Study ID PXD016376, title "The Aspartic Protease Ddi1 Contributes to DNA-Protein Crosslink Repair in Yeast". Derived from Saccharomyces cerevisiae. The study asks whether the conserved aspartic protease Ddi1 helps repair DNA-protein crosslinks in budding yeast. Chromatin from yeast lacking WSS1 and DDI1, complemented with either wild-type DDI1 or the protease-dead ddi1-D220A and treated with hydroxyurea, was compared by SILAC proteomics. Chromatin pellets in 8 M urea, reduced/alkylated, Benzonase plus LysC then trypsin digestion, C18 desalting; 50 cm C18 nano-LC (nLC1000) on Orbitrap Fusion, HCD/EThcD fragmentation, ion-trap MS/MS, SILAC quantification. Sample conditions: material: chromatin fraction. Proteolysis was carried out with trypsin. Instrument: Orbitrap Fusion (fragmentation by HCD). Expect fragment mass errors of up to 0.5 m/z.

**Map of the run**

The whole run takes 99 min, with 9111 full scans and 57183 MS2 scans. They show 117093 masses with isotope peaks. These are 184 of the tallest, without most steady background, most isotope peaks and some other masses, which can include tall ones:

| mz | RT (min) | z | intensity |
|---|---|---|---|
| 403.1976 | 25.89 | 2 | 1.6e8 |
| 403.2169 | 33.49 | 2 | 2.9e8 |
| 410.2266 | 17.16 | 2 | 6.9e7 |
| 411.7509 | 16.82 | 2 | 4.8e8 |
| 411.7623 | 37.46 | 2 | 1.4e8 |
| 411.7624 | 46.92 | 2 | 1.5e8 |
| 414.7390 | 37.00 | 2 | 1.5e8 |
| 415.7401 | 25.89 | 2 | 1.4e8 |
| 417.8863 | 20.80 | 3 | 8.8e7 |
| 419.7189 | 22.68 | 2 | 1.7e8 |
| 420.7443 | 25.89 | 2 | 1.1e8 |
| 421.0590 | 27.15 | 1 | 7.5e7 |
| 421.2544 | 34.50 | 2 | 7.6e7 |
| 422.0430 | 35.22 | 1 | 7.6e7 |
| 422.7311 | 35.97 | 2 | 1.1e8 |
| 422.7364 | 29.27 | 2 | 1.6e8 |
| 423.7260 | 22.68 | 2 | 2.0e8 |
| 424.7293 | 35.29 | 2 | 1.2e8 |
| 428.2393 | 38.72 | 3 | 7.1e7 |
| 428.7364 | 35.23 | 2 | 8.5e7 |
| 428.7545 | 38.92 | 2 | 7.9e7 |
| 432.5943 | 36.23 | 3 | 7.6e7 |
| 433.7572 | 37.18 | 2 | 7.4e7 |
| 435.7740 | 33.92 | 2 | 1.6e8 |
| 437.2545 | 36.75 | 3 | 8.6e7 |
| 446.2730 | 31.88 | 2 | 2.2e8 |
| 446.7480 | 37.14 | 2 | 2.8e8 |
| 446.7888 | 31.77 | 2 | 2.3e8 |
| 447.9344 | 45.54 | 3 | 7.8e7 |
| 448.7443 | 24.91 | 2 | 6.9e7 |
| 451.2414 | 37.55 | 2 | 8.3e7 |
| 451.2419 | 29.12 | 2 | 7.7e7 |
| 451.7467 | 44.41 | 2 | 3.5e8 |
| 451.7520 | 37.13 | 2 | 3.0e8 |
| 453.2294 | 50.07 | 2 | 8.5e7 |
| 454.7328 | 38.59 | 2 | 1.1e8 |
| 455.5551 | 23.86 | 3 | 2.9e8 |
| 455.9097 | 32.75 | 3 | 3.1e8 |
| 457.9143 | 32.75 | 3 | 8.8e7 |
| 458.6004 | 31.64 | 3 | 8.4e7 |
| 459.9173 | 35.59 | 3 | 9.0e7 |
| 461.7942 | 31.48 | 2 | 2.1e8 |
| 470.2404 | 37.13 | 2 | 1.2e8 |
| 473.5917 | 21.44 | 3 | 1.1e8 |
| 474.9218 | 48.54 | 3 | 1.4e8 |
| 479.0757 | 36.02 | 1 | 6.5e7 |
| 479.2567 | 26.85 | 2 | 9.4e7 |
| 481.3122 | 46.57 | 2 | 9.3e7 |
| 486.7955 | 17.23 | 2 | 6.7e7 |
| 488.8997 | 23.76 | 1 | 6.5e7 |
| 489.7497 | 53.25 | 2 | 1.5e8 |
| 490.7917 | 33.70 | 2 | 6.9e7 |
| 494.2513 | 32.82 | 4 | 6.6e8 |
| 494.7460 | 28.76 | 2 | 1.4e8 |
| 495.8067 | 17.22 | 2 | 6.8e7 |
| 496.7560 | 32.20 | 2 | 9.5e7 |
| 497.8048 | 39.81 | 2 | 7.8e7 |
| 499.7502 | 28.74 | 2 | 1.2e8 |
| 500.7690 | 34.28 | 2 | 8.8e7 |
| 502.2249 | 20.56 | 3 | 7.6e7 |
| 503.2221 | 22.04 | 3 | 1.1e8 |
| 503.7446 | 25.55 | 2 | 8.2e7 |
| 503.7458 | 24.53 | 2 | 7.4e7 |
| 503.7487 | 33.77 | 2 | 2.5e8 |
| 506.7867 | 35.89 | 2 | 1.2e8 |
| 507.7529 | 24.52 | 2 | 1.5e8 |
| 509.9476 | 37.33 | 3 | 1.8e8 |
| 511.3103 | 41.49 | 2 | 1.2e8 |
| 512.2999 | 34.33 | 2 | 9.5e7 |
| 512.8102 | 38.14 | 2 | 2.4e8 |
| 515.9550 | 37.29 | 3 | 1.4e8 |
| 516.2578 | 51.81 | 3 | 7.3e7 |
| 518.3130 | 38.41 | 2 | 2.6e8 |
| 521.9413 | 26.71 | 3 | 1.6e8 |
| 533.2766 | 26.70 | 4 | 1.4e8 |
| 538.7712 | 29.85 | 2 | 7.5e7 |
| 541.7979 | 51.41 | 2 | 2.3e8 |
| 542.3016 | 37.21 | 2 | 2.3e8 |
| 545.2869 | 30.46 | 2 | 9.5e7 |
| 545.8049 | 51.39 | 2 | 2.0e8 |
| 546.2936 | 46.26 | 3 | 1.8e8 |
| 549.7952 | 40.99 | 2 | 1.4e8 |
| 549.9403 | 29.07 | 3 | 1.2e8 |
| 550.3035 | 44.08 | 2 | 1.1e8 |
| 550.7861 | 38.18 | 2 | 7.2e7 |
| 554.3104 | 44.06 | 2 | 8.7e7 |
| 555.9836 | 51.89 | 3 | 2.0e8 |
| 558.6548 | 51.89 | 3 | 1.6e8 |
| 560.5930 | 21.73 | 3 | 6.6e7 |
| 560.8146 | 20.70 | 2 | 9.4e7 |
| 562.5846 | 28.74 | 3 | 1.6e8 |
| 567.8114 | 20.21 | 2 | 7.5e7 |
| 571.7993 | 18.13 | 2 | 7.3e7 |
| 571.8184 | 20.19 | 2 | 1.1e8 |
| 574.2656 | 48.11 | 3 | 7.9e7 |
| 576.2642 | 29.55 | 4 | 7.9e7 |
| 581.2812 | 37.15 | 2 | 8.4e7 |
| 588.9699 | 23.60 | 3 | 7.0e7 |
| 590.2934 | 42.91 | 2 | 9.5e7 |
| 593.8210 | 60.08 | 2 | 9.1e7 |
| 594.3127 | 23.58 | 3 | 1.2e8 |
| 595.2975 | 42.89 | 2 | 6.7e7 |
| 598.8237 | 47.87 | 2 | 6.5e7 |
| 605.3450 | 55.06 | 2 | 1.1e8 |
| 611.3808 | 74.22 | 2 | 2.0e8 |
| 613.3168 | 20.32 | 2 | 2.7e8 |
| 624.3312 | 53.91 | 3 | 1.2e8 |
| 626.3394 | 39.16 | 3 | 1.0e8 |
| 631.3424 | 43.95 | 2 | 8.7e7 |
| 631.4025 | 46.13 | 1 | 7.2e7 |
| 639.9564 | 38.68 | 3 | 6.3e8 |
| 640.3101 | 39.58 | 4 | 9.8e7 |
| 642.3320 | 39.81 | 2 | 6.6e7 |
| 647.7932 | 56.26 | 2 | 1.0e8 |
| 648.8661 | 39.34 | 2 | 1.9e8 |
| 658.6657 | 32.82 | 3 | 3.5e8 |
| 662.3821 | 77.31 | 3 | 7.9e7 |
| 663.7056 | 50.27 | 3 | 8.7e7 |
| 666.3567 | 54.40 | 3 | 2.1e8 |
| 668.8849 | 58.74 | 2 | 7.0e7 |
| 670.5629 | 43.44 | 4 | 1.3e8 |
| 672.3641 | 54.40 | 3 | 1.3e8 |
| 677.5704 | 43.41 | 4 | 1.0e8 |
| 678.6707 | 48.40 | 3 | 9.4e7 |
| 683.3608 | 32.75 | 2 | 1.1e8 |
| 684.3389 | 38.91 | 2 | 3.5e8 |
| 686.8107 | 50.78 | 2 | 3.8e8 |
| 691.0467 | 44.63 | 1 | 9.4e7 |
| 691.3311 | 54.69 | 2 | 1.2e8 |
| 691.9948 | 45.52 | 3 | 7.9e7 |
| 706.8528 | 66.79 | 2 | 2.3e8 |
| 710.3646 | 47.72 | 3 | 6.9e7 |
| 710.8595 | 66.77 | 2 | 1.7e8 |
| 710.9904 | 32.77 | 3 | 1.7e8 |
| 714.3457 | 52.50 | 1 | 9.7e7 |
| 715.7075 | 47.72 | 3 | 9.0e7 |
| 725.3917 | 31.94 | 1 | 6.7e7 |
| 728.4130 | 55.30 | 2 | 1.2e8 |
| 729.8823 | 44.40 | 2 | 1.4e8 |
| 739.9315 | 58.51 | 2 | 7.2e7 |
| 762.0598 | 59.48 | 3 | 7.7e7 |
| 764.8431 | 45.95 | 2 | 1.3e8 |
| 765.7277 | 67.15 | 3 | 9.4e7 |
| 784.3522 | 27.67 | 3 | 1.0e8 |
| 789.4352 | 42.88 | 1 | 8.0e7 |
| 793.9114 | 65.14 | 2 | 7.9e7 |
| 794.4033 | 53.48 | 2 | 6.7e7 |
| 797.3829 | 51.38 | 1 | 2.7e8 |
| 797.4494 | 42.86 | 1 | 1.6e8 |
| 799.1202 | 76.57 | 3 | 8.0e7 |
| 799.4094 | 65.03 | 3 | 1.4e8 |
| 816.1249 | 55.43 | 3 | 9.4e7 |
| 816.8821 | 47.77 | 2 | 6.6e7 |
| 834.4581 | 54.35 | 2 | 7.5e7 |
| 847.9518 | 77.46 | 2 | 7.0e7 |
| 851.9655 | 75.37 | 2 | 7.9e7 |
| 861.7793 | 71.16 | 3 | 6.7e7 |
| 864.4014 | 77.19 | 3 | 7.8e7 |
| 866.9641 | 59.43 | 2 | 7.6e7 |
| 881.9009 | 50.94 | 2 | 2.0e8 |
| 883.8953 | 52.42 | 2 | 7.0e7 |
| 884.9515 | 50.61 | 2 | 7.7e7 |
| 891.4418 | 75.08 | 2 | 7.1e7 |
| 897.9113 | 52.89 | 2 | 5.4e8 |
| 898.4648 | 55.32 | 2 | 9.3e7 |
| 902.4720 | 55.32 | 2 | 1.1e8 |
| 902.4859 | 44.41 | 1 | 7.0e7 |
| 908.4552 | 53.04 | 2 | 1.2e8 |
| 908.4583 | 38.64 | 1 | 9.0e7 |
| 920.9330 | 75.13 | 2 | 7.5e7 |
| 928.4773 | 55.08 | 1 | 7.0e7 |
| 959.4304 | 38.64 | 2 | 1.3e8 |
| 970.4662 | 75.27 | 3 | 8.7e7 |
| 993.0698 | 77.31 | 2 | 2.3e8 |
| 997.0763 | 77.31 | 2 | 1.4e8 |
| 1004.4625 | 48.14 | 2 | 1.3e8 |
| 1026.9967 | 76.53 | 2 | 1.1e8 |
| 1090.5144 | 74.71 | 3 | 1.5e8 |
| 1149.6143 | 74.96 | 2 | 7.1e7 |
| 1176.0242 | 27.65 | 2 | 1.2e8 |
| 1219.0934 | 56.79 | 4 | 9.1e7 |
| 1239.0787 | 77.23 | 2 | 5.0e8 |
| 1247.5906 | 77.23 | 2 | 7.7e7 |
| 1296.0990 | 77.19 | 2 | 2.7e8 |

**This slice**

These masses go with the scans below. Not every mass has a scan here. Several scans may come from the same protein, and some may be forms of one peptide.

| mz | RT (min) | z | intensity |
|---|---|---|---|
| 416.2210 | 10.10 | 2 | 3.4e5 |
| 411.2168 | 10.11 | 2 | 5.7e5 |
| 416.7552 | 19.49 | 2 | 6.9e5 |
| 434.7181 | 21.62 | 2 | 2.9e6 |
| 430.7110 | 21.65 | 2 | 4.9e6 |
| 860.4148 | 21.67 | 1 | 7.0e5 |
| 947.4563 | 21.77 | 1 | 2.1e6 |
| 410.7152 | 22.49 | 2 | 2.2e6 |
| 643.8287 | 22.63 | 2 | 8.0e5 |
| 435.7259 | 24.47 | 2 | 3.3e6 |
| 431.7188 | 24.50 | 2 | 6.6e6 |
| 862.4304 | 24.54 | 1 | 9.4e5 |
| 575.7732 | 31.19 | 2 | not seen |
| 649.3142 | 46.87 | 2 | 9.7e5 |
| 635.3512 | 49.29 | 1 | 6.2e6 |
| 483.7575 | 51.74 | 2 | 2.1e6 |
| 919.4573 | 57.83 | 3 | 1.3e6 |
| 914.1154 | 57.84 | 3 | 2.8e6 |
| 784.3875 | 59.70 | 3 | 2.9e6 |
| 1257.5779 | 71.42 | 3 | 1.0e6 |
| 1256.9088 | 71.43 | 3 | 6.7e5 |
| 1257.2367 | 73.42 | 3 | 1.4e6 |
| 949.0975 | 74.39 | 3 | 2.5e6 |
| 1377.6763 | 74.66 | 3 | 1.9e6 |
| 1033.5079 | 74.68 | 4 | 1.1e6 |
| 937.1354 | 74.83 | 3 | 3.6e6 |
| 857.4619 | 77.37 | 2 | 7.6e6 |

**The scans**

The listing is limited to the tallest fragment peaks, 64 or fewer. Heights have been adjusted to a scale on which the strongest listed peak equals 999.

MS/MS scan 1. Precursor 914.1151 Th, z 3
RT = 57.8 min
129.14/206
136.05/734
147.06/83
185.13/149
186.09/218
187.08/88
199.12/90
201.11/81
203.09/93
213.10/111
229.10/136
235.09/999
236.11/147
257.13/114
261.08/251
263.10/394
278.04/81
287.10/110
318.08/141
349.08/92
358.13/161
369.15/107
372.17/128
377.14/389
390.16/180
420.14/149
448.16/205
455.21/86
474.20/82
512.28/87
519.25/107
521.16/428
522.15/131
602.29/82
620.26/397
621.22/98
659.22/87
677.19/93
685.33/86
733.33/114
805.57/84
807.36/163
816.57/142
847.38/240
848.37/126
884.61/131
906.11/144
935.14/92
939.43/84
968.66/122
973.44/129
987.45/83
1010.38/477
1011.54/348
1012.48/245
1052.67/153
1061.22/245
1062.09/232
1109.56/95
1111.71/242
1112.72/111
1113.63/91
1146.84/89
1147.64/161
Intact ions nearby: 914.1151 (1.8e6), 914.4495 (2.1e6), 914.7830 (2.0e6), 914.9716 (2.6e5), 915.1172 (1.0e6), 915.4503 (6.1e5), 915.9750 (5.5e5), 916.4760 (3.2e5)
Rank 1: YVNAATGKPAPMISDDVYNIVMENK
P(correct): 99%
Also possible: n/a
Ions assigned: 147.06 -> y1, 261.08 -> y2, 390.16 -> y3, 521.16 -> y4, 733.33 -> y6, 847.38 -> y7, 1010.38 -> y8, 1109.56 -> y9, 884.61 -> y15²⁺, 968.66 -> y17²⁺, 1111.71 -> y20²⁺, 263.10 -> b2, 377.14 -> b3, 448.16 -> b4, 519.25 -> b5, 677.19 -> b7, 973.44 -> b10, 816.57 -> b16²⁺, 372.17 -> y3-H2O, 807.36 -> b16-H2O²⁺, 235.09 -> a2, 349.08 -> a3, 420.14 -> a4, 602.29 -> b6-H2O or y5-H2O, 620.26 -> y5 or b6, 1061.22 -> y19²⁺ or b20²⁺, 136.05 -> imm. Y, 522.15 -> y4 13C, 848.37 -> y7 13C, 1011.54 -> y8 13C

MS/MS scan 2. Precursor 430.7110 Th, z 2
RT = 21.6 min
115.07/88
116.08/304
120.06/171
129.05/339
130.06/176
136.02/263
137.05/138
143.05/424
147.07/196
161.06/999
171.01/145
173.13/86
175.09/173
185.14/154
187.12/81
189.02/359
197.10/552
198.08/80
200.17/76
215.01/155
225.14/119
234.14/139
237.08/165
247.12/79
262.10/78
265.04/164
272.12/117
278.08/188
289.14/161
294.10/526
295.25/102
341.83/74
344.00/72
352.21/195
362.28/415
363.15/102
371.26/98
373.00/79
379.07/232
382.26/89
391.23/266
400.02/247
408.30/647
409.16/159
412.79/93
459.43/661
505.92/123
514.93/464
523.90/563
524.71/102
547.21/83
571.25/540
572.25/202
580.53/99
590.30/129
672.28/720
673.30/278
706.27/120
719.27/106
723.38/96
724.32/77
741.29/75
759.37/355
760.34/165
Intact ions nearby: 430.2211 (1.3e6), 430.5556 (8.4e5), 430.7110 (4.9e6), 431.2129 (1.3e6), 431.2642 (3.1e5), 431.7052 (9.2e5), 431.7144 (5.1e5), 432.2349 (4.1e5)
Rank 1: TSTYNFK
P(correct): 99%
Also possible: n/a
Ions assigned: 147.07 -> y1, 294.10 -> y2, 408.30 -> y3, 571.25 -> y4, 672.28 -> y5, 759.37 -> y6, 189.02 -> b2, 129.05 -> y1-H2O, 741.29 -> y6-H2O, 171.01 -> b2-H2O, 272.12 -> b3-H2O, 161.06 -> a2, 262.10 -> a3, 120.06 -> imm. F, 136.02 -> imm. Y, 409.16 -> y3 13C, 572.25 -> y4 13C, 673.30 -> y5 13C, 760.34 -> y6 13C

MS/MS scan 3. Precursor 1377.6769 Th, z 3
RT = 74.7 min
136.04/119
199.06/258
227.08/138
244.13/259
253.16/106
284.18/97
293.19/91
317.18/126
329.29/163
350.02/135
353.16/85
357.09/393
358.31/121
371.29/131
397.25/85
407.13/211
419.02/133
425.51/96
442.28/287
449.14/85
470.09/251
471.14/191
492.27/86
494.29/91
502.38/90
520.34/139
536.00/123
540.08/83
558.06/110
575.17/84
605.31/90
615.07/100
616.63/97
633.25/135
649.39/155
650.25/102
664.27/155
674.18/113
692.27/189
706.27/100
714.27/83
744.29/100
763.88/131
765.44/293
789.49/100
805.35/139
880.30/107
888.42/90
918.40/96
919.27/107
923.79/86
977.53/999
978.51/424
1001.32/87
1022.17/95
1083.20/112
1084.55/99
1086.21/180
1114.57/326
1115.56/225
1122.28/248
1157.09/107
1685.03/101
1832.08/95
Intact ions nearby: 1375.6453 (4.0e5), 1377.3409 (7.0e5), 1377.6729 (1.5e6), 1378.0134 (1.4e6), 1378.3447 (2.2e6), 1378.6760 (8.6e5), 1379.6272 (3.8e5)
Rank 1: IISGVYEGVTTIELDNLAAETC[Carbamidomethyl]AYMTTVHPDYATLAAR selected as M+1
P(correct): 90%
Also possible: n/a
Ions assigned: 317.18 -> y3, 765.44 -> y7, 880.30 -> y8, 977.53 -> y9, 1114.57 -> y10, 558.06 -> y10²⁺, 1086.21 -> y19²⁺, 1157.09 -> y21²⁺, 923.79 -> y25³⁺, 1685.03 -> y31²⁺, 227.08 -> b2, 371.29 -> b4, 633.25 -> b6, 918.40 -> b9, 353.16 -> b4-H2O, 744.29 -> b7-H2O, 199.06 -> a2, 442.28 -> a5, 605.31 -> a6, 136.04 -> imm. Y, 978.51 -> y9 13C, 1115.56 -> y10 13C

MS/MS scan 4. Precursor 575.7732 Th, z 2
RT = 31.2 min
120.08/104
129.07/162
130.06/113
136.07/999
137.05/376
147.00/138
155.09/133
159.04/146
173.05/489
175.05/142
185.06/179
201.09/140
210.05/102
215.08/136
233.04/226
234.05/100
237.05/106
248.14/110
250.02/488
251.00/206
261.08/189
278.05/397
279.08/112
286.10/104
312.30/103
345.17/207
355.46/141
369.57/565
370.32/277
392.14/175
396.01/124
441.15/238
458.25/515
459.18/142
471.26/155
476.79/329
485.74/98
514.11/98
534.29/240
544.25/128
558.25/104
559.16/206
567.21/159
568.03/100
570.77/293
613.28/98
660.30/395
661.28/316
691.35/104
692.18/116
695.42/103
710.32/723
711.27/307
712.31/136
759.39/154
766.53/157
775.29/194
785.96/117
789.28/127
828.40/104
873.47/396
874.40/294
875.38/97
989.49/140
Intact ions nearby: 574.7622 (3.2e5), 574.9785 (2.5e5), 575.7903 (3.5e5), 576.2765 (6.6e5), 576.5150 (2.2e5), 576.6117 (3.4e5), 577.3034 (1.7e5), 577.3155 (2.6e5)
Rank 1: NYYPVEEAR[Label:13C(6)15N(4)]
P(correct): 99%
Also possible: n/a
Ions assigned: 185.06 -> y1, 514.11 -> y4, 613.28 -> y5, 710.32 -> y6, 873.47 -> y7, 278.05 -> b2, 441.15 -> b3, 261.08 -> b2-NH3, 250.02 -> a2, 136.07 -> imm. Y, 711.27 -> y6 13C

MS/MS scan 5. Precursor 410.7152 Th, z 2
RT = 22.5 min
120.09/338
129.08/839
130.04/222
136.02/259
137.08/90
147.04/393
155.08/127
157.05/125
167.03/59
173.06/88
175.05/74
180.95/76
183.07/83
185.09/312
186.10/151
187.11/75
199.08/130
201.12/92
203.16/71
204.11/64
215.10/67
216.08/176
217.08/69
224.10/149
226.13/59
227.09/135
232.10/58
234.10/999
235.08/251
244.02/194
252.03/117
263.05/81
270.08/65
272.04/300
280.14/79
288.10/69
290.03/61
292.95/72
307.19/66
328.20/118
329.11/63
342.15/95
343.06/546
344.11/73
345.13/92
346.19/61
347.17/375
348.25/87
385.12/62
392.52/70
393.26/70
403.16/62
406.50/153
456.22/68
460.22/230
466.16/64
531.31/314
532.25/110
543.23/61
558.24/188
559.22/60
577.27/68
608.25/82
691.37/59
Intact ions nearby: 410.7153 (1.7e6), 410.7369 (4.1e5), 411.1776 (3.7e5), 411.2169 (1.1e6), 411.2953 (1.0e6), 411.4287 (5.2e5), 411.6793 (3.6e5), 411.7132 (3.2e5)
Rank 1: EC[Carbamidomethyl]ALISK
P(correct): 99%
Also possible: n/a
Ions assigned: 147.04 -> y1, 234.10 -> y2, 347.17 -> y3, 460.22 -> y4, 531.31 -> y5, 691.37 -> y6, 290.03 -> b2, 129.08 -> y1-H2O, 216.08 -> y2-H2O, 272.04 -> b2-H2O, 343.06 -> b3-H2O, 456.22 -> b4-H2O, 532.25 -> y5 13C

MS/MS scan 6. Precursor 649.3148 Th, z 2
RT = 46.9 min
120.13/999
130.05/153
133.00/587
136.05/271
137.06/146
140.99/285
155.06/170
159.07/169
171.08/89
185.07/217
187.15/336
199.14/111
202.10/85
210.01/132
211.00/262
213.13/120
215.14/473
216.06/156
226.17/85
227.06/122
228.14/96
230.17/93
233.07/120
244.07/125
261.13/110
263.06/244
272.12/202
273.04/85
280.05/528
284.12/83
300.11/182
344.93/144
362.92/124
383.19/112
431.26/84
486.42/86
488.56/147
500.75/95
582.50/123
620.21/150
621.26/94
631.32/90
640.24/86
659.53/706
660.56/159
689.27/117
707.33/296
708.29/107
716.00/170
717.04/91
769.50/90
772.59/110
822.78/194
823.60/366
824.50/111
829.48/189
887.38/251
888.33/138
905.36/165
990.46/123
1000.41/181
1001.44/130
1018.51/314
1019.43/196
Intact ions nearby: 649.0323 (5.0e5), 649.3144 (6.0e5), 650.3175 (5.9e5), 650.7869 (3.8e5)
Rank 1: YFTHASPTLFN
P(correct): 99%
Also possible: n/a
Ions assigned: 133.00 -> y1, 280.05 -> y2, 620.21 -> b5, 707.33 -> b6, 905.36 -> b8, 1018.51 -> b9, 263.06 -> y2-NH3, 689.27 -> b6-H2O, 887.38 -> b8-H2O, 1000.41 -> b9-H2O, 640.24 -> precursor-H2O²⁺, 120.13 -> imm. F, 708.29 -> b6 13C, 888.33 -> b8-H2O 13C, 1001.44 -> b9-H2O 13C, 1019.43 -> b9 13C

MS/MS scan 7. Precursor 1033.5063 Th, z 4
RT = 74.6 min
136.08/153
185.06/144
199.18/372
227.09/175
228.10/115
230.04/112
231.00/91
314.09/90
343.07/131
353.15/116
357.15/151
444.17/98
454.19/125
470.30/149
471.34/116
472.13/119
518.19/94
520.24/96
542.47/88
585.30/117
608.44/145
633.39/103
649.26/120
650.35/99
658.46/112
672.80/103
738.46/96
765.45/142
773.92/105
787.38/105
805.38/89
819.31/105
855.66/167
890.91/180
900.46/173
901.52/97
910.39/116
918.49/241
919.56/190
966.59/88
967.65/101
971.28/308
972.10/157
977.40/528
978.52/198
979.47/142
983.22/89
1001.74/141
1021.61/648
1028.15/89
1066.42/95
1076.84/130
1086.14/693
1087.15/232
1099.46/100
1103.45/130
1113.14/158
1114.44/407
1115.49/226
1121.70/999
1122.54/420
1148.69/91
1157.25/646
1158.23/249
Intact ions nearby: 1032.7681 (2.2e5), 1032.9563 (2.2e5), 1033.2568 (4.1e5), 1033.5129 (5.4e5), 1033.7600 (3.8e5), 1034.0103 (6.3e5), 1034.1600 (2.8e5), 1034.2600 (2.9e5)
Rank 1: IISGVYEGVTTIELDNLAAETC[Carbamidomethyl]AYMTTVHPDYATLAAR selected as M+1
P(correct): 75%
Also possible: IISGVYEGVTTIELDN[Deamidated]LAAETC[Carbamidomethyl]AYMTTVHPDYATLAAR 25%
Deamidation and a 13C precursor both add about 1 Da.
Ions assigned under the best match: 765.45 -> y7, 977.40 -> y9, 1114.44 -> y10, 773.92 -> y14²⁺, 890.91 -> y16²⁺, 1021.61 -> y18²⁺, 1086.14 -> y19²⁺, 1121.70 -> y20²⁺, 1157.25 -> y21²⁺, 966.59 -> y26³⁺, 227.09 -> b2, 314.09 -> b3, 470.30 -> b5, 633.39 -> b6, 819.31 -> b8, 918.49 -> b9, 585.30 -> y6-NH3, 353.15 -> b4-H2O, 900.46 -> b9-H2O, 199.18 -> a2, 971.28 -> y17²⁺ or b19-H2O²⁺, 136.08 -> imm. Y, 901.52 -> b9-H2O 13C, 978.52 -> y9 13C, 1115.49 -> y10 13C

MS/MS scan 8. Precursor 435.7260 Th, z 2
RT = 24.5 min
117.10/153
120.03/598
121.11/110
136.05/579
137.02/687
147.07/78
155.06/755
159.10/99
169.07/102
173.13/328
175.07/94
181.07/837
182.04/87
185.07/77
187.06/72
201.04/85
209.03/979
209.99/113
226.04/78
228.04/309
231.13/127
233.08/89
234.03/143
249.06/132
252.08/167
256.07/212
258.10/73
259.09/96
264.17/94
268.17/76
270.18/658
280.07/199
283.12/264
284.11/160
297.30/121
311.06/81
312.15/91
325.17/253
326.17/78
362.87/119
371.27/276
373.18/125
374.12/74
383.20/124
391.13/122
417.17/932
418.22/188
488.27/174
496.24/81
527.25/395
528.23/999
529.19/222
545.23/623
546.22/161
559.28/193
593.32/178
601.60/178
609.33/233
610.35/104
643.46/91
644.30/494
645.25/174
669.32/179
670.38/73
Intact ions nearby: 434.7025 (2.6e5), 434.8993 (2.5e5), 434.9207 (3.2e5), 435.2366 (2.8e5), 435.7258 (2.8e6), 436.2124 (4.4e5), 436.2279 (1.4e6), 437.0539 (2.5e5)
Rank 1: EPVQFDK[Label:13C(6)15N(2)]
P(correct): 99%
Also possible: n/a
Ions assigned: 155.06 -> y1, 270.18 -> y2, 417.17 -> y3, 545.23 -> y4, 644.30 -> y5, 371.27 -> y6²⁺, 326.17 -> b3, 137.02 -> y1-H2O, 252.08 -> y2-H2O, 209.03 -> b2-H2O, 120.03 -> imm. F, 418.22 -> y3 13C, 546.22 -> y4 13C, 645.25 -> y5 13C

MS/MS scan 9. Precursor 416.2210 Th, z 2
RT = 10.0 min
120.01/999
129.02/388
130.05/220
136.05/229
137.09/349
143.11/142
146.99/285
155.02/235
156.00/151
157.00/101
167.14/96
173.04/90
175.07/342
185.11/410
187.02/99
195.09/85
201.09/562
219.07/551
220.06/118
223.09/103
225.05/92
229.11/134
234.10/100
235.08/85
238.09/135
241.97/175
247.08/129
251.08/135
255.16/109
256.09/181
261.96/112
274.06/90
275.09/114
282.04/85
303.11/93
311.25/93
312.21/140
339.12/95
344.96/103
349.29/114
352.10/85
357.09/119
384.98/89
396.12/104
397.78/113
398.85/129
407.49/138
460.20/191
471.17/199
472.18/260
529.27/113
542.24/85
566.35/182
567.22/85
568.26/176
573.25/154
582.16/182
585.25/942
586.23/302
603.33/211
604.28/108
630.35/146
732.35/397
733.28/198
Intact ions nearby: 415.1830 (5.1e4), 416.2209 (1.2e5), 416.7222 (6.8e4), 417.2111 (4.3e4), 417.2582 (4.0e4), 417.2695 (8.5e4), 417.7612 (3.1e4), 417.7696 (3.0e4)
Rank 1: VFNNTAR[Label:13C(6)15N(4)]
P(correct): 99%
Also possible: n/a
Ions assigned: 185.11 -> y1, 256.09 -> y2, 357.09 -> y3, 471.17 -> y4, 585.25 -> y5, 732.35 -> y6, 247.08 -> b2, 238.09 -> y2-H2O, 339.12 -> y3-H2O, 568.26 -> y5-NH3, 229.11 -> b2-H2O, 219.07 -> a2, 120.01 -> imm. F, 586.23 -> y5 13C, 733.28 -> y6 13C

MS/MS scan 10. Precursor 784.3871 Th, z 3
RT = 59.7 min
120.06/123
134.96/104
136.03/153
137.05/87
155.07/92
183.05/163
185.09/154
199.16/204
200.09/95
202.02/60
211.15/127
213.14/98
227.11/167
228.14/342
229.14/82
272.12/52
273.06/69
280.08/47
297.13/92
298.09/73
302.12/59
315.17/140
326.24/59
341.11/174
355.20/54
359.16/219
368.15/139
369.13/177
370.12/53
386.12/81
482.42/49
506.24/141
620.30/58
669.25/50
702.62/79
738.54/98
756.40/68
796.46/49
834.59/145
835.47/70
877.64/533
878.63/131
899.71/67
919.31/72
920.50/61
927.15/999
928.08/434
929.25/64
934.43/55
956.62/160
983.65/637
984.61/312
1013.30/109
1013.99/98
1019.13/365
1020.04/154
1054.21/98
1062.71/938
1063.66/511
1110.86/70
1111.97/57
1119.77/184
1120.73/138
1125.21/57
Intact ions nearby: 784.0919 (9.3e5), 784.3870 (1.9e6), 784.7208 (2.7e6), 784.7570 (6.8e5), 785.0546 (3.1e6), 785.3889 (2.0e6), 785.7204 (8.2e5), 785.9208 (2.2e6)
Rank 1: LNSAIVYDR[Label:13C(6)15N(4)]DFQYSYFGFK[Label:13C(6)15N(2)]
P(correct): 99%
Also possible: n/a
Ions assigned: 155.07 -> y1, 302.12 -> y2, 359.16 -> y3, 506.24 -> y4, 669.25 -> y5, 756.40 -> y6, 919.31 -> y7, 738.54 -> y11²⁺, 877.64 -> y13²⁺, 927.15 -> y14²⁺, 983.65 -> y15²⁺, 1019.13 -> y16²⁺, 1062.71 -> y17²⁺, 1119.77 -> y18²⁺, 228.14 -> b2, 315.17 -> b3, 386.12 -> b4, 341.11 -> y3-H2O, 211.15 -> b2-NH3, 297.13 -> b3-H2O, 368.15 -> b4-H2O, 369.13 -> b4-NH3, 120.06 -> imm. F, 136.03 -> imm. Y, 370.12 -> b4-NH3 13C

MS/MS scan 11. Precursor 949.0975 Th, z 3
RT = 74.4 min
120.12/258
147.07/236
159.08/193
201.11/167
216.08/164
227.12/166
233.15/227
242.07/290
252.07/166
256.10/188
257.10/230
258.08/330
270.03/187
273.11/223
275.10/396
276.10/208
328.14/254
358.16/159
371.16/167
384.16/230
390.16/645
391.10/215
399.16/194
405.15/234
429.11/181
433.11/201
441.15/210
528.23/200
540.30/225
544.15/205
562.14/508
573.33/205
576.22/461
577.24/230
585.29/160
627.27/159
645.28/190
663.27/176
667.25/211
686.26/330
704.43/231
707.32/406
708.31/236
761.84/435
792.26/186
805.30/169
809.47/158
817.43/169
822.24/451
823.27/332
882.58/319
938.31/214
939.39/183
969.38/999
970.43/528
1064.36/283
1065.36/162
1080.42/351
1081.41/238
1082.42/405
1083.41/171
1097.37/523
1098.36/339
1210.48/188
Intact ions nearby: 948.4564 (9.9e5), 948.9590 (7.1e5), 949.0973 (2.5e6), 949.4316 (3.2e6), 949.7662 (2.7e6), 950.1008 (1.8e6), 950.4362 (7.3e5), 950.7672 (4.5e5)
Rank 1: DGPYETFQGSPASQGILQFDMWDQK
P(correct): 99%
Also possible: n/a
Ions assigned: 147.07 -> y1, 275.10 -> y2, 390.16 -> y3, 576.22 -> y4, 707.32 -> y5, 822.24 -> y6, 969.38 -> y7, 1097.37 -> y8, 1210.48 -> y9, 882.58 -> y15²⁺, 270.03 -> b3, 433.11 -> b4, 562.14 -> b5, 663.27 -> b6, 938.31 -> b8, 1082.42 -> b10, 761.84 -> b15²⁺, 257.10 -> y2-H2O, 258.08 -> y2-NH3, 805.30 -> y6-NH3, 1080.42 -> y8-NH3, 252.07 -> b3-H2O, 544.15 -> b5-H2O, 645.28 -> b6-H2O, 792.26 -> b7-H2O, 1064.36 -> b10-H2O, 809.47 -> b16-H2O²⁺, 242.07 -> a3, 405.15 -> a4, 120.12 -> imm. F, 159.08 -> imm. W, 391.10 -> y3 13C, 577.24 -> y4 13C, 708.31 -> y5 13C, 970.43 -> y7 13C, 1081.41 -> y8-NH3 13C, 1083.41 -> b10 13C, 1098.36 -> y8 13C

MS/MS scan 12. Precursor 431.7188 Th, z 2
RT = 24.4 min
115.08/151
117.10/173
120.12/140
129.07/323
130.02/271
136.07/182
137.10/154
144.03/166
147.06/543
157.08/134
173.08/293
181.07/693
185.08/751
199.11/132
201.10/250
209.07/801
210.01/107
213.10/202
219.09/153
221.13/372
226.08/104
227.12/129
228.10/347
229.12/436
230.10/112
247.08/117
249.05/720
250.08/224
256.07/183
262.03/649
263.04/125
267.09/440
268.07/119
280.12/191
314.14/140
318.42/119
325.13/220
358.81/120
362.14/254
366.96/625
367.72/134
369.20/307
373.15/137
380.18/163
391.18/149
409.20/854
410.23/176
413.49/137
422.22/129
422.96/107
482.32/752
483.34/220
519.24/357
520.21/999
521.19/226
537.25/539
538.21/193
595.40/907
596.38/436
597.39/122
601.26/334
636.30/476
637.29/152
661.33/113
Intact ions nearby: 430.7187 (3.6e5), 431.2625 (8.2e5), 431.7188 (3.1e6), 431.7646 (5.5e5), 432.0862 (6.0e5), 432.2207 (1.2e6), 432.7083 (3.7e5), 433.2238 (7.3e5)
Against scan 8, this peptide measures about 8.01 Da lighter. Shifted by that mass: that scan's y1 to 147.06, y2 to 262.03, y3 to 409.20, y4 to 537.25, y5 to 636.30.
Rank 1: EPVQFDK
P(correct): 99%
Also possible: n/a
Ions assigned: 147.06 -> y1, 262.03 -> y2, 409.20 -> y3, 537.25 -> y4, 636.30 -> y5, 227.12 -> b2, 601.26 -> b5, 129.07 -> y1-H2O, 391.18 -> y3-H2O, 209.07 -> b2-H2O, 199.11 -> a2, 422.96 -> precursor-H2O²⁺, 120.12 -> imm. F, 410.23 -> y3 13C, 538.21 -> y4 13C, 637.29 -> y5 13C

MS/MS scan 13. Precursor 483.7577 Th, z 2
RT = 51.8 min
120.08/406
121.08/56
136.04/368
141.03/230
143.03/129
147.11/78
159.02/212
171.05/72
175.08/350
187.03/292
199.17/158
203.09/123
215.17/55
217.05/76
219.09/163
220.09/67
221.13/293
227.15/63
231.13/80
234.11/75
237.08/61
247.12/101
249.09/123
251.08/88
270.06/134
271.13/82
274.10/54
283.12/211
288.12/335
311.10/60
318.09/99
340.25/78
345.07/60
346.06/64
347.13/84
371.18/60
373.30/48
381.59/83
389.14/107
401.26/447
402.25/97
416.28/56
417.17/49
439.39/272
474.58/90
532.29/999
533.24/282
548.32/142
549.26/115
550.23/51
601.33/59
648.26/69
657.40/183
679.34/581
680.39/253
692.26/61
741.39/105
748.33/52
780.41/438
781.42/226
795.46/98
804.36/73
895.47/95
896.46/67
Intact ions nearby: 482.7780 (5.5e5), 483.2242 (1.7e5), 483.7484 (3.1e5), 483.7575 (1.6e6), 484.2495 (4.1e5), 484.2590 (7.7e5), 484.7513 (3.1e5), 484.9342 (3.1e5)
Rank 1: ADTFMLLR
P(correct): 99%
Also possible: n/a
Ions assigned: 175.08 -> y1, 401.26 -> y3, 532.29 -> y4, 679.34 -> y5, 340.25 -> y5²⁺, 780.41 -> y6, 895.47 -> y7, 187.03 -> b2, 439.39 -> y7-H2O²⁺, 270.06 -> b3-H2O, 159.02 -> a2, 288.12 -> b3 or y2, 474.58 -> precursor-H2O²⁺, 120.08 -> imm. F, 402.25 -> y3 13C, 533.24 -> y4 13C, 680.39 -> y5 13C, 781.42 -> y6 13C, 896.46 -> y7 13C

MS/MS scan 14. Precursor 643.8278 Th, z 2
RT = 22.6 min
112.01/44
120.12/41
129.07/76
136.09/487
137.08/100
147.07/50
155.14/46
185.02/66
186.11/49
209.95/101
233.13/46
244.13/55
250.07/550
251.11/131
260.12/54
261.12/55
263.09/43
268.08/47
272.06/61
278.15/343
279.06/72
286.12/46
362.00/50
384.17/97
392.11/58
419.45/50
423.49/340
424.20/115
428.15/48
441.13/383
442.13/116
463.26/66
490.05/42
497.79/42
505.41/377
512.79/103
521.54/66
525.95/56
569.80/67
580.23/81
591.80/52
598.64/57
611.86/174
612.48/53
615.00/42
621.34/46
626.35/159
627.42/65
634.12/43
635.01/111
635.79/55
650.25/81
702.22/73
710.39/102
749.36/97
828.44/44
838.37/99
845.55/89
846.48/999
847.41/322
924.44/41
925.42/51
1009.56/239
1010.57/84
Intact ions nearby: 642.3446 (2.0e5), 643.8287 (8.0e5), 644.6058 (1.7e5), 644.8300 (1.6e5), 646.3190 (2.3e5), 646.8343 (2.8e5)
Relative to scan 4, the neutral mass is about 136.11 Da heavier. The peaks in common include scan 4's b2 and b3. Shifted by that mass: that scan's y4 to 650.25 (y5 here), y5 to 749.36 (y6 here), y6 to 846.48 (y7 here), y7 to 1009.56 (y8 here).
Rank 1: NYYPVEEAR[Label:13C(6)15N(4)]K[Label:13C(6)15N(2)]
P(correct): 99%
Also possible: n/a
Ions assigned: 155.14 -> y1, 392.11 -> y3, 650.25 -> y5, 749.36 -> y6, 846.48 -> y7, 423.49 -> y7²⁺, 1009.56 -> y8, 505.41 -> y8²⁺, 278.15 -> b2, 441.13 -> b3, 828.44 -> y7-H2O, 260.12 -> b2-H2O, 261.12 -> b2-NH3, 250.07 -> a2, 635.01 -> precursor-H2O²⁺, 136.09 -> imm. Y, 442.13 -> b3 13C, 847.41 -> y7 13C, 1010.57 -> y8 13C

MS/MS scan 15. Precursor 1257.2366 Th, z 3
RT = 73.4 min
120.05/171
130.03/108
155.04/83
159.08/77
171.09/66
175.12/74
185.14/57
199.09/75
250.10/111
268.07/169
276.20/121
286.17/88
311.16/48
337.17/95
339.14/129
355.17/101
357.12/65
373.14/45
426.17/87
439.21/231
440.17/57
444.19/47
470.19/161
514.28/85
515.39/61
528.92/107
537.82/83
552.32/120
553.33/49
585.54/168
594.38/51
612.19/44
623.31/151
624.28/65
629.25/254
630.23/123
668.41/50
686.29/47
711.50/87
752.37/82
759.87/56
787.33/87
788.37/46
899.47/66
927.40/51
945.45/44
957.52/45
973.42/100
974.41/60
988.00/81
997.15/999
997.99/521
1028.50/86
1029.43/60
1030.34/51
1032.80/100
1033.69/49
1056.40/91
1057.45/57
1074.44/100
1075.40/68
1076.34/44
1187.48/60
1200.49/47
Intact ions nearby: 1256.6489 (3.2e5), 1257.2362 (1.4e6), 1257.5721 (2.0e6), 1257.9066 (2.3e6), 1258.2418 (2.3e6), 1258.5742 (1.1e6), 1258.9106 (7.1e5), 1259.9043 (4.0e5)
Rank 1: RVEEN[Deamidated]GTWTLFSPTSAPGLSDC[Carbamidomethyl]YGDEFEALYTR
P(correct): 95%
Also possible: n/a
Ions assigned: 175.12 -> y1, 276.20 -> y2, 439.21 -> y3, 552.32 -> y4, 623.31 -> y5, 752.37 -> y6, 899.47 -> y7, 1028.50 -> y8, 1200.49 -> y10, 997.15 -> y17²⁺, 1032.80 -> y18²⁺, 514.28 -> b4, 629.25 -> b5, 686.29 -> b6, 787.33 -> b7, 973.42 -> b8, 1074.44 -> b9, 537.82 -> b9²⁺, 1187.48 -> b10, 594.38 -> b10²⁺, 711.50 -> b12²⁺, 759.87 -> b13²⁺, 988.00 -> y17-H2O²⁺, 612.19 -> b5-NH3, 1056.40 -> b9-H2O, 957.52 -> b18-H2O²⁺, 357.12 -> a3, 945.45 -> a8, 120.05 -> imm. F, 159.08 -> imm. W, 440.17 -> y3 13C, 553.33 -> y4 13C, 624.28 -> y5 13C, 630.23 -> b5 13C, 788.37 -> b7 13C, 974.41 -> b8 13C, 1029.43 -> y8 13C, 1075.40 -> b9 13C

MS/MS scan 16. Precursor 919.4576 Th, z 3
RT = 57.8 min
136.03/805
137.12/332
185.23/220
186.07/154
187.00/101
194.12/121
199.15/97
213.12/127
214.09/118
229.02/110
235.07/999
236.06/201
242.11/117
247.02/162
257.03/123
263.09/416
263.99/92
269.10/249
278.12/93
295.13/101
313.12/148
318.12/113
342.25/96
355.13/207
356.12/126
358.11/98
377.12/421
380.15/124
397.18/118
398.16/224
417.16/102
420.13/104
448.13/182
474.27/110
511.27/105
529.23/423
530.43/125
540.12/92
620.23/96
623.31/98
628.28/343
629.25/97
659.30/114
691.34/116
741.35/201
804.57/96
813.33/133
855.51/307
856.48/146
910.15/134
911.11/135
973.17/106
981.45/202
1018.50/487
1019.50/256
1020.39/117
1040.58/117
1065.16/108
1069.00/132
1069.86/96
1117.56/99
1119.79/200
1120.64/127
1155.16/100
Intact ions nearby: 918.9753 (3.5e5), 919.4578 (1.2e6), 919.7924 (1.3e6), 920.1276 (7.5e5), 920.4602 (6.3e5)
Against scan 1, this peptide measures about 16.03 Da heavier. Shared peaks include scan 1's b2, b3 and b4. Moved by the same mass, divided by the ion's charge: scan 1's y20²⁺ to 1119.79.
Rank 1: YVNAATGK[Label:13C(6)15N(2)]PAPMISDDVYNIVMENK[Label:13C(6)15N(2)]
P(correct): 99%
Also possible: n/a
Ions assigned: 269.10 -> y2, 398.16 -> y3, 529.23 -> y4, 628.28 -> y5, 741.35 -> y6, 855.51 -> y7, 1018.50 -> y8, 1117.56 -> y9, 1040.58 -> y18²⁺, 1069.00 -> y19²⁺, 1119.79 -> y20²⁺, 1155.16 -> y21²⁺, 263.09 -> b2, 377.12 -> b3, 448.13 -> b4, 620.23 -> b6, 813.33 -> b8, 981.45 -> b10, 1065.16 -> b20²⁺, 380.15 -> y3-H2O, 659.30 -> b7-H2O, 235.07 -> a2, 420.13 -> a4, 136.03 -> imm. Y, 629.25 -> y5 13C, 856.48 -> y7 13C, 1019.50 -> y8 13C

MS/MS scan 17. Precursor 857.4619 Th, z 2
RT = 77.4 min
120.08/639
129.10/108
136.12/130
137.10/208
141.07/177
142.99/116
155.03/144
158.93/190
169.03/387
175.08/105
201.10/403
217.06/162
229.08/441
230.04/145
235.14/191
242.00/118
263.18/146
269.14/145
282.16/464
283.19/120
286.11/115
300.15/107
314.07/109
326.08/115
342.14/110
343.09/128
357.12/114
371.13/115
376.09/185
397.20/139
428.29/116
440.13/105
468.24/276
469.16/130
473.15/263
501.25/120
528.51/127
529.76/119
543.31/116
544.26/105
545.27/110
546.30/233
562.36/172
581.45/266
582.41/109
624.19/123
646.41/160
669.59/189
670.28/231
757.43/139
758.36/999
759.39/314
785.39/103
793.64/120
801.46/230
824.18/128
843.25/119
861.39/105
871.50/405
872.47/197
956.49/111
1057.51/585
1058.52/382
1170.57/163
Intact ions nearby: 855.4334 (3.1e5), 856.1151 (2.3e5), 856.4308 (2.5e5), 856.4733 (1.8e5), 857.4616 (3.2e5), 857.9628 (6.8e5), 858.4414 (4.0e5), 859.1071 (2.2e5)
Rank 1: DLFPALWIPDLFMK[Label:13C(6)15N(2)]
P(correct): 99%
Also possible: n/a
Ions assigned: 155.03 -> y1, 286.11 -> y2, 546.30 -> y4, 758.36 -> y6, 871.50 -> y7, 1057.51 -> y8, 1170.57 -> y9, 229.08 -> b2, 376.09 -> b3, 473.15 -> b4, 544.26 -> b5, 843.25 -> b7, 956.49 -> b8, 137.10 -> y1-H2O, 269.14 -> y2-NH3, 201.10 -> a2, 120.08 -> imm. F, 158.93 -> imm. W, 759.39 -> y6 13C, 872.47 -> y7 13C, 1058.52 -> y8 13C

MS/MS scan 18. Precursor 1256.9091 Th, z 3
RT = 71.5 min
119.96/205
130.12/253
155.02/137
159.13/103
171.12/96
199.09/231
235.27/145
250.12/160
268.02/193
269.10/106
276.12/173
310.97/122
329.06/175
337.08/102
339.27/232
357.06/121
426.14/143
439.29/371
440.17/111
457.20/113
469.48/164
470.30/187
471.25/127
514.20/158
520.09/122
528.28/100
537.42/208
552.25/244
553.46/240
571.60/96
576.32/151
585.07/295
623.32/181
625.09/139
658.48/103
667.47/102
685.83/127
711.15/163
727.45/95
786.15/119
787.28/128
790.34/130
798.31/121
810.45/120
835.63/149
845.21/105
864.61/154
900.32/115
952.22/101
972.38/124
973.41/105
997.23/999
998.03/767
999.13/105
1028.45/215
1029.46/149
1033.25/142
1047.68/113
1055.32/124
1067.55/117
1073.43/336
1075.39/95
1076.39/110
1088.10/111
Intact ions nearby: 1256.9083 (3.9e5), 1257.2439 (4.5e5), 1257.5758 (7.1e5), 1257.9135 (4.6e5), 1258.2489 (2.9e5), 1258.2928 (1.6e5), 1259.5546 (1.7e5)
Relative to scan 15, the neutral mass is about 0.98 Da lighter. The peaks in common include scan 15's b4, b9²⁺, y2, y3, y4, y5, y8 and y17²⁺.
Rank 1: RVEENGTWTLFSPTSAPGLSDC[Carbamidomethyl]YGDEFEALYTR
P(correct): 90%
Also possible: n/a
Ions assigned: 276.12 -> y2, 439.29 -> y3, 552.25 -> y4, 623.32 -> y5, 1028.45 -> y8, 997.23 -> y17²⁺, 1076.39 -> y19²⁺, 514.20 -> b4, 972.38 -> b8, 1073.43 -> b9, 537.42 -> b9²⁺, 667.47 -> b11²⁺, 119.96 -> imm. F, 159.13 -> imm. W, 440.17 -> y3 13C, 1029.46 -> y8 13C

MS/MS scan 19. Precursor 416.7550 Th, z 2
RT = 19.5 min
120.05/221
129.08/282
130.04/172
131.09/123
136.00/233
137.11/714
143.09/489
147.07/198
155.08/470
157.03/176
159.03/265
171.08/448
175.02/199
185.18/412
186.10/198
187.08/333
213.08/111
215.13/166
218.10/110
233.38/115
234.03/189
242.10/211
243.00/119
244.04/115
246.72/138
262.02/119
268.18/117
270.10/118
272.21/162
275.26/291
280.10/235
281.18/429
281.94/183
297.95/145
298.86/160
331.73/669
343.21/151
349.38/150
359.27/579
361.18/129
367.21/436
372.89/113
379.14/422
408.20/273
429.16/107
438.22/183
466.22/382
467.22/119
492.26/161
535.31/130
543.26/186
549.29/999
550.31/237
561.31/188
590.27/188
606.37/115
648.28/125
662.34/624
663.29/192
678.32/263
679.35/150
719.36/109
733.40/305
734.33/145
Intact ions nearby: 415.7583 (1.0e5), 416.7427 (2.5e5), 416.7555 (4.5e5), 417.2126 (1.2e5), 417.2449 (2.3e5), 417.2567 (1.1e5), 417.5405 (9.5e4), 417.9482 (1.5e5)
Rank 1: VALGIHGR[Label:13C(6)15N(4)]
P(correct): 99%
Also possible: n/a
Ions assigned: 185.18 -> y1, 242.10 -> y2, 379.14 -> y3, 492.26 -> y4, 246.72 -> y4²⁺, 549.29 -> y5, 275.26 -> y5²⁺, 662.34 -> y6, 331.73 -> y6²⁺, 733.40 -> y7, 367.21 -> y7²⁺, 171.08 -> b2, 648.28 -> b7, 361.18 -> y3-H2O, 143.09 -> a2, 550.31 -> y5 13C, 663.29 -> y6 13C, 734.33 -> y7 13C

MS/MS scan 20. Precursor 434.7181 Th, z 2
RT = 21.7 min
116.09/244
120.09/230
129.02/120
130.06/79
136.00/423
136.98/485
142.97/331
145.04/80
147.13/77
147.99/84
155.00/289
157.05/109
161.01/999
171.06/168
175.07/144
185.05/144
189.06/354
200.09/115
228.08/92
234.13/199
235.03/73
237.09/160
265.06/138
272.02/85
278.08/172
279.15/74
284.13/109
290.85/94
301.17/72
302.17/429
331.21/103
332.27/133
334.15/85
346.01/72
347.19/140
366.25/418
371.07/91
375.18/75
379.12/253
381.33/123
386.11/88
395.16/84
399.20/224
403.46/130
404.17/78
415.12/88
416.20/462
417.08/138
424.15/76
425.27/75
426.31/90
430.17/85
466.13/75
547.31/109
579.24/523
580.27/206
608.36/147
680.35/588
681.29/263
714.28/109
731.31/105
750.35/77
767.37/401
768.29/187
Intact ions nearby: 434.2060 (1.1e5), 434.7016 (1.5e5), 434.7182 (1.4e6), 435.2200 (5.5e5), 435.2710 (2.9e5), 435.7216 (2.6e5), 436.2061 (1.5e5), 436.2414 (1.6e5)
Against scan 2, the neutral mass is about 8.01 Da heavier. The peaks in common include that scan's b2. Shifted by that mass: scan 2's y1 to 155.00, y2 to 302.17, y3 to 416.20, y4 to 579.24, y5 to 680.35.
Rank 1: TSTYNFK[Label:13C(6)15N(2)]
P(correct): 99%
Also possible: n/a
Ions assigned: 155.00 -> y1, 302.17 -> y2, 416.20 -> y3, 579.24 -> y4, 680.35 -> y5, 767.37 -> y6, 189.06 -> b2, 714.28 -> b6, 284.13 -> y2-H2O, 399.20 -> y3-NH3, 750.35 -> y6-NH3, 375.18 -> y6-H2O²⁺, 171.06 -> b2-H2O, 272.02 -> b3-H2O, 161.01 -> a2, 120.09 -> imm. F, 136.00 -> imm. Y, 417.08 -> y3 13C, 580.27 -> y4 13C, 681.29 -> y5 13C, 768.29 -> y6 13C

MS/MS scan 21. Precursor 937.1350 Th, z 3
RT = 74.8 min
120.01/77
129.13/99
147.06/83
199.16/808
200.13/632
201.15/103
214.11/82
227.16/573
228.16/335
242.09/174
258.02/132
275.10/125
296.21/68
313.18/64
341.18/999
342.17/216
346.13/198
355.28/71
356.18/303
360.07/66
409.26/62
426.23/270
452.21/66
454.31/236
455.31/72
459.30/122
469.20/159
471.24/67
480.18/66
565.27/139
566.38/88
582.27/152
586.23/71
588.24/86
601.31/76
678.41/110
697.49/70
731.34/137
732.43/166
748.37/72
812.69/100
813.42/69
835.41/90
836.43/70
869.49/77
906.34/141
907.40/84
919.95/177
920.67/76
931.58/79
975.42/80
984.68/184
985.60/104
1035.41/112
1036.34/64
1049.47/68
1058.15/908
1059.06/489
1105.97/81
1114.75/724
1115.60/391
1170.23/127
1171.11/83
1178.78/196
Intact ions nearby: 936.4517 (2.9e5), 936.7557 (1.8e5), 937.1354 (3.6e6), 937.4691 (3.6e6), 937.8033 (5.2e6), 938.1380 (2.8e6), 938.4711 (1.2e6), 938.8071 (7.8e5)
Rank 1: LLNIQIFETIYHASMEASC[Carbamidomethyl]ELAQK
P(correct): 99%
Also possible: n/a
Ions assigned: 147.06 -> y1, 275.10 -> y2, 346.13 -> y3, 459.30 -> y4, 588.24 -> y5, 748.37 -> y6, 835.41 -> y7, 906.34 -> y8, 1035.41 -> y9, 812.69 -> y14²⁺, 869.49 -> y15²⁺, 919.95 -> y16²⁺, 984.68 -> y17²⁺, 1058.15 -> y18²⁺, 1114.75 -> y19²⁺, 1178.78 -> y20²⁺, 227.16 -> b2, 341.18 -> b3, 454.31 -> b4, 582.27 -> b5, 258.02 -> y2-NH3, 975.42 -> y17-H2O²⁺, 565.27 -> b5-NH3, 678.41 -> b6-NH3, 199.16 -> a2, 313.18 -> a3, 426.23 -> a4, 731.34 -> y13²⁺ or y6-NH3, 1105.97 -> y19-NH3²⁺ or y19-H2O²⁺, 120.01 -> imm. F, 455.31 -> b4 13C, 907.40 -> y8 13C, 1036.34 -> y9 13C

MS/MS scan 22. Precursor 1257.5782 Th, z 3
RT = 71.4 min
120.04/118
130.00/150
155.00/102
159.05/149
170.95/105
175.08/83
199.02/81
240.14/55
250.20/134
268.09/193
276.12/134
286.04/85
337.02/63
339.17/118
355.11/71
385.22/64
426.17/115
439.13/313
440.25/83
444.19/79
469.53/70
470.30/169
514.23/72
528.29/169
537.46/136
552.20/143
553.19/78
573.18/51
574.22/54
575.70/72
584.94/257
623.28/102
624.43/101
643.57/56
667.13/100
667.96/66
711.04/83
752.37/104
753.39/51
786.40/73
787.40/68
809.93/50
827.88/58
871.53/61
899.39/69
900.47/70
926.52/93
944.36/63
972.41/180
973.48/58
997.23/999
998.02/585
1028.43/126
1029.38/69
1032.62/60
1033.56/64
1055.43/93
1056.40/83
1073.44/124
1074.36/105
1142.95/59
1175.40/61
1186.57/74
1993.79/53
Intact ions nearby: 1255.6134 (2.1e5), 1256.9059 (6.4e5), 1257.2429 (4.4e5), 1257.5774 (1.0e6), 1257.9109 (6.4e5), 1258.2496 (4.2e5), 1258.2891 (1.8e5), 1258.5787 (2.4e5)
Rank 1: RVEENGTWTLFSPTSAPGLSDC[Carbamidomethyl]YGDEFEALYTR selected as M+2
P(correct): 99%
Also possible: n/a
Ions assigned: 175.08 -> y1, 276.12 -> y2, 439.13 -> y3, 552.20 -> y4, 623.28 -> y5, 752.37 -> y6, 899.39 -> y7, 1028.43 -> y8, 997.23 -> y17²⁺, 1032.62 -> y18²⁺, 1175.40 -> y21²⁺, 385.22 -> b3, 514.23 -> b4, 786.40 -> b7, 972.41 -> b8, 1073.44 -> b9, 537.46 -> b9²⁺, 1186.57 -> b10, 711.04 -> b12²⁺, 809.93 -> b14²⁺, 1055.43 -> b9-H2O, 528.29 -> b9-H2O²⁺, 584.94 -> b10-H2O²⁺, 944.36 -> a8, 667.13 -> b11²⁺ or b6-H2O, 120.04 -> imm. F, 159.05 -> imm. W, 440.25 -> y3 13C, 753.39 -> y6 13C, 973.48 -> b8 13C, 1029.38 -> y8 13C, 1074.36 -> b9 13C

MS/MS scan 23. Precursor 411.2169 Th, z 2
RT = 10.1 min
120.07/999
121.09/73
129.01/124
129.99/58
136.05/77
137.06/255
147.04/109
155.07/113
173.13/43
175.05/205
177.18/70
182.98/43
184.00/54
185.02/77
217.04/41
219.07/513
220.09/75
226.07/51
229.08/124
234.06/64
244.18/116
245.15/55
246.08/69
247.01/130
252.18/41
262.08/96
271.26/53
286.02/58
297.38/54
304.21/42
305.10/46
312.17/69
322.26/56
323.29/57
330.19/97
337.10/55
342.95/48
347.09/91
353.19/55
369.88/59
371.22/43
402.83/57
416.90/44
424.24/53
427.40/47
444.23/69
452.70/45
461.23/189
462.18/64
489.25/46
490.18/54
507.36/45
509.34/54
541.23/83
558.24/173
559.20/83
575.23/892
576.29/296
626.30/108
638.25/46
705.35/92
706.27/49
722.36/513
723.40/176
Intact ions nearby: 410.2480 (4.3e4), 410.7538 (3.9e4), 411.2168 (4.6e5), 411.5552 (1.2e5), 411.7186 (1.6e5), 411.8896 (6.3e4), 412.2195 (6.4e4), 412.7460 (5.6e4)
Relative to scan 9, this peptide measures about 10.01 Da lighter. The peaks in common include that scan's b2. Shifted by that mass: scan 9's y1 to 175.05, y2 to 246.08, y3 to 347.09, y4 to 461.23, y5 to 575.23.
Rank 1: VFNNTAR
P(correct): 99%
Also possible: n/a
Ions assigned: 175.05 -> y1, 246.08 -> y2, 347.09 -> y3, 461.23 -> y4, 575.23 -> y5, 722.36 -> y6, 247.01 -> b2, 330.19 -> y3-NH3, 444.23 -> y4-NH3, 705.35 -> y6-NH3, 219.07 -> a2, 229.08 -> b2-H2O or y2-NH3, 558.24 -> b5-H2O or y5-NH3, 120.07 -> imm. F, 462.18 -> y4 13C, 706.27 -> y6-NH3 13C, 723.40 -> y6 13C

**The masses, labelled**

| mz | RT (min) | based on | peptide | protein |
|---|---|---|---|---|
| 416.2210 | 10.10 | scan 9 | VFNNTAR[Label:13C(6)15N(4)] | RNR1 (or a close relative) |
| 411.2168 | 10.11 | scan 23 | VFNNTAR | RNR1 (or a close relative) |
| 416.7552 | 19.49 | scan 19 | VALGIHGR[Label:13C(6)15N(4)] | RNR1 |
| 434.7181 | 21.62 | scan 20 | TSTYNFK[Label:13C(6)15N(2)] | RNR1 |
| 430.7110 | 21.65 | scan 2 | TSTYNFK | RNR1 |
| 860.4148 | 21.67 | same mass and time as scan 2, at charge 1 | TSTYNFK | RNR1 |
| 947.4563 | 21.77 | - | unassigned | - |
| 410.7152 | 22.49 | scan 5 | EC[Carbamidomethyl]ALISK | RNR1 |
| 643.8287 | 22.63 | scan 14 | NYYPVEEAR[Label:13C(6)15N(4)]K[Label:13C(6)15N(2)] | RNR1 |
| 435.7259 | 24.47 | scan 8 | EPVQFDK[Label:13C(6)15N(2)] | RNR1 (or a close relative) |
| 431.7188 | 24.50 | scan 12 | EPVQFDK | RNR1 (or a close relative) |
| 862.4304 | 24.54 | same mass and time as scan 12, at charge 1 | EPVQFDK | RNR1 (or a close relative) |
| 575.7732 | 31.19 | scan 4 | NYYPVEEAR[Label:13C(6)15N(4)] | RNR1 |
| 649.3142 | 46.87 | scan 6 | YFTHASPTLFN | RNR1 (or a close relative) |
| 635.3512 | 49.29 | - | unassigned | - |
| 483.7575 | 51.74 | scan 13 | ADTFMLLR | RNR1 |
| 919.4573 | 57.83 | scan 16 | YVNAATGK[Label:13C(6)15N(2)]PAPMISDDVYNIVMENK[Label:13C(6)15N(2)] | RNR1 |
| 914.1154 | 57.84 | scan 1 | YVNAATGKPAPMISDDVYNIVMENK | RNR1 |
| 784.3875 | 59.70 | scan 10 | LNSAIVYDR[Label:13C(6)15N(4)]DFQYSYFGFK[Label:13C(6)15N(2)] | RNR1 |
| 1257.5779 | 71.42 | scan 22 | RVEENGTWTLFSPTSAPGLSDC[Carbamidomethyl]YGDEFEALYTR selected as M+2 | RNR1 |
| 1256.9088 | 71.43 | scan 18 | RVEENGTWTLFSPTSAPGLSDC[Carbamidomethyl]YGDEFEALYTR | RNR1 |
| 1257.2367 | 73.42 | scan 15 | RVEEN[Deamidated]GTWTLFSPTSAPGLSDC[Carbamidomethyl]YGDEFEALYTR | RNR1 |
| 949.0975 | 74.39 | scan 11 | DGPYETFQGSPASQGILQFDMWDQK | RNR1 |
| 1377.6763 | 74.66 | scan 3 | IISGVYEGVTTIELDNLAAETC[Carbamidomethyl]AYMTTVHPDYATLAAR selected as M+1 | RNR1 |
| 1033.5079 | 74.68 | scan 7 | IISGVYEGVTTIELDNLAAETC[Carbamidomethyl]AYMTTVHPDYATLAAR selected as M+1 (uncertain) | RNR1 |
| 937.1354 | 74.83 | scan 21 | LLNIQIFETIYHASMEASC[Carbamidomethyl]ELAQK | RNR1 |
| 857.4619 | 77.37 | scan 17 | DLFPALWIPDLFMK[Label:13C(6)15N(2)] | RNR1 (or a close relative) |

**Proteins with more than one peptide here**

- Scans 1, 2, 3, 4, 5, 6, 7, 8, 9, 10, 11, 12, 13, 14, 15, 16, 17, 18, 19, 20, 21, 22 and 23: 16 peptides of Ribonucleoside-diphosphate reductase large chain 1 (RNR1, P21524). These scans cover residues 11-17, 43-80, 104-128, 131-149, 174-181, 197-207, 237-243, 278-284, 327-373, 462-468, 488-497, 513-520 and 530-578 of its 888 residues. 4 of the peptides could also come from a close relative.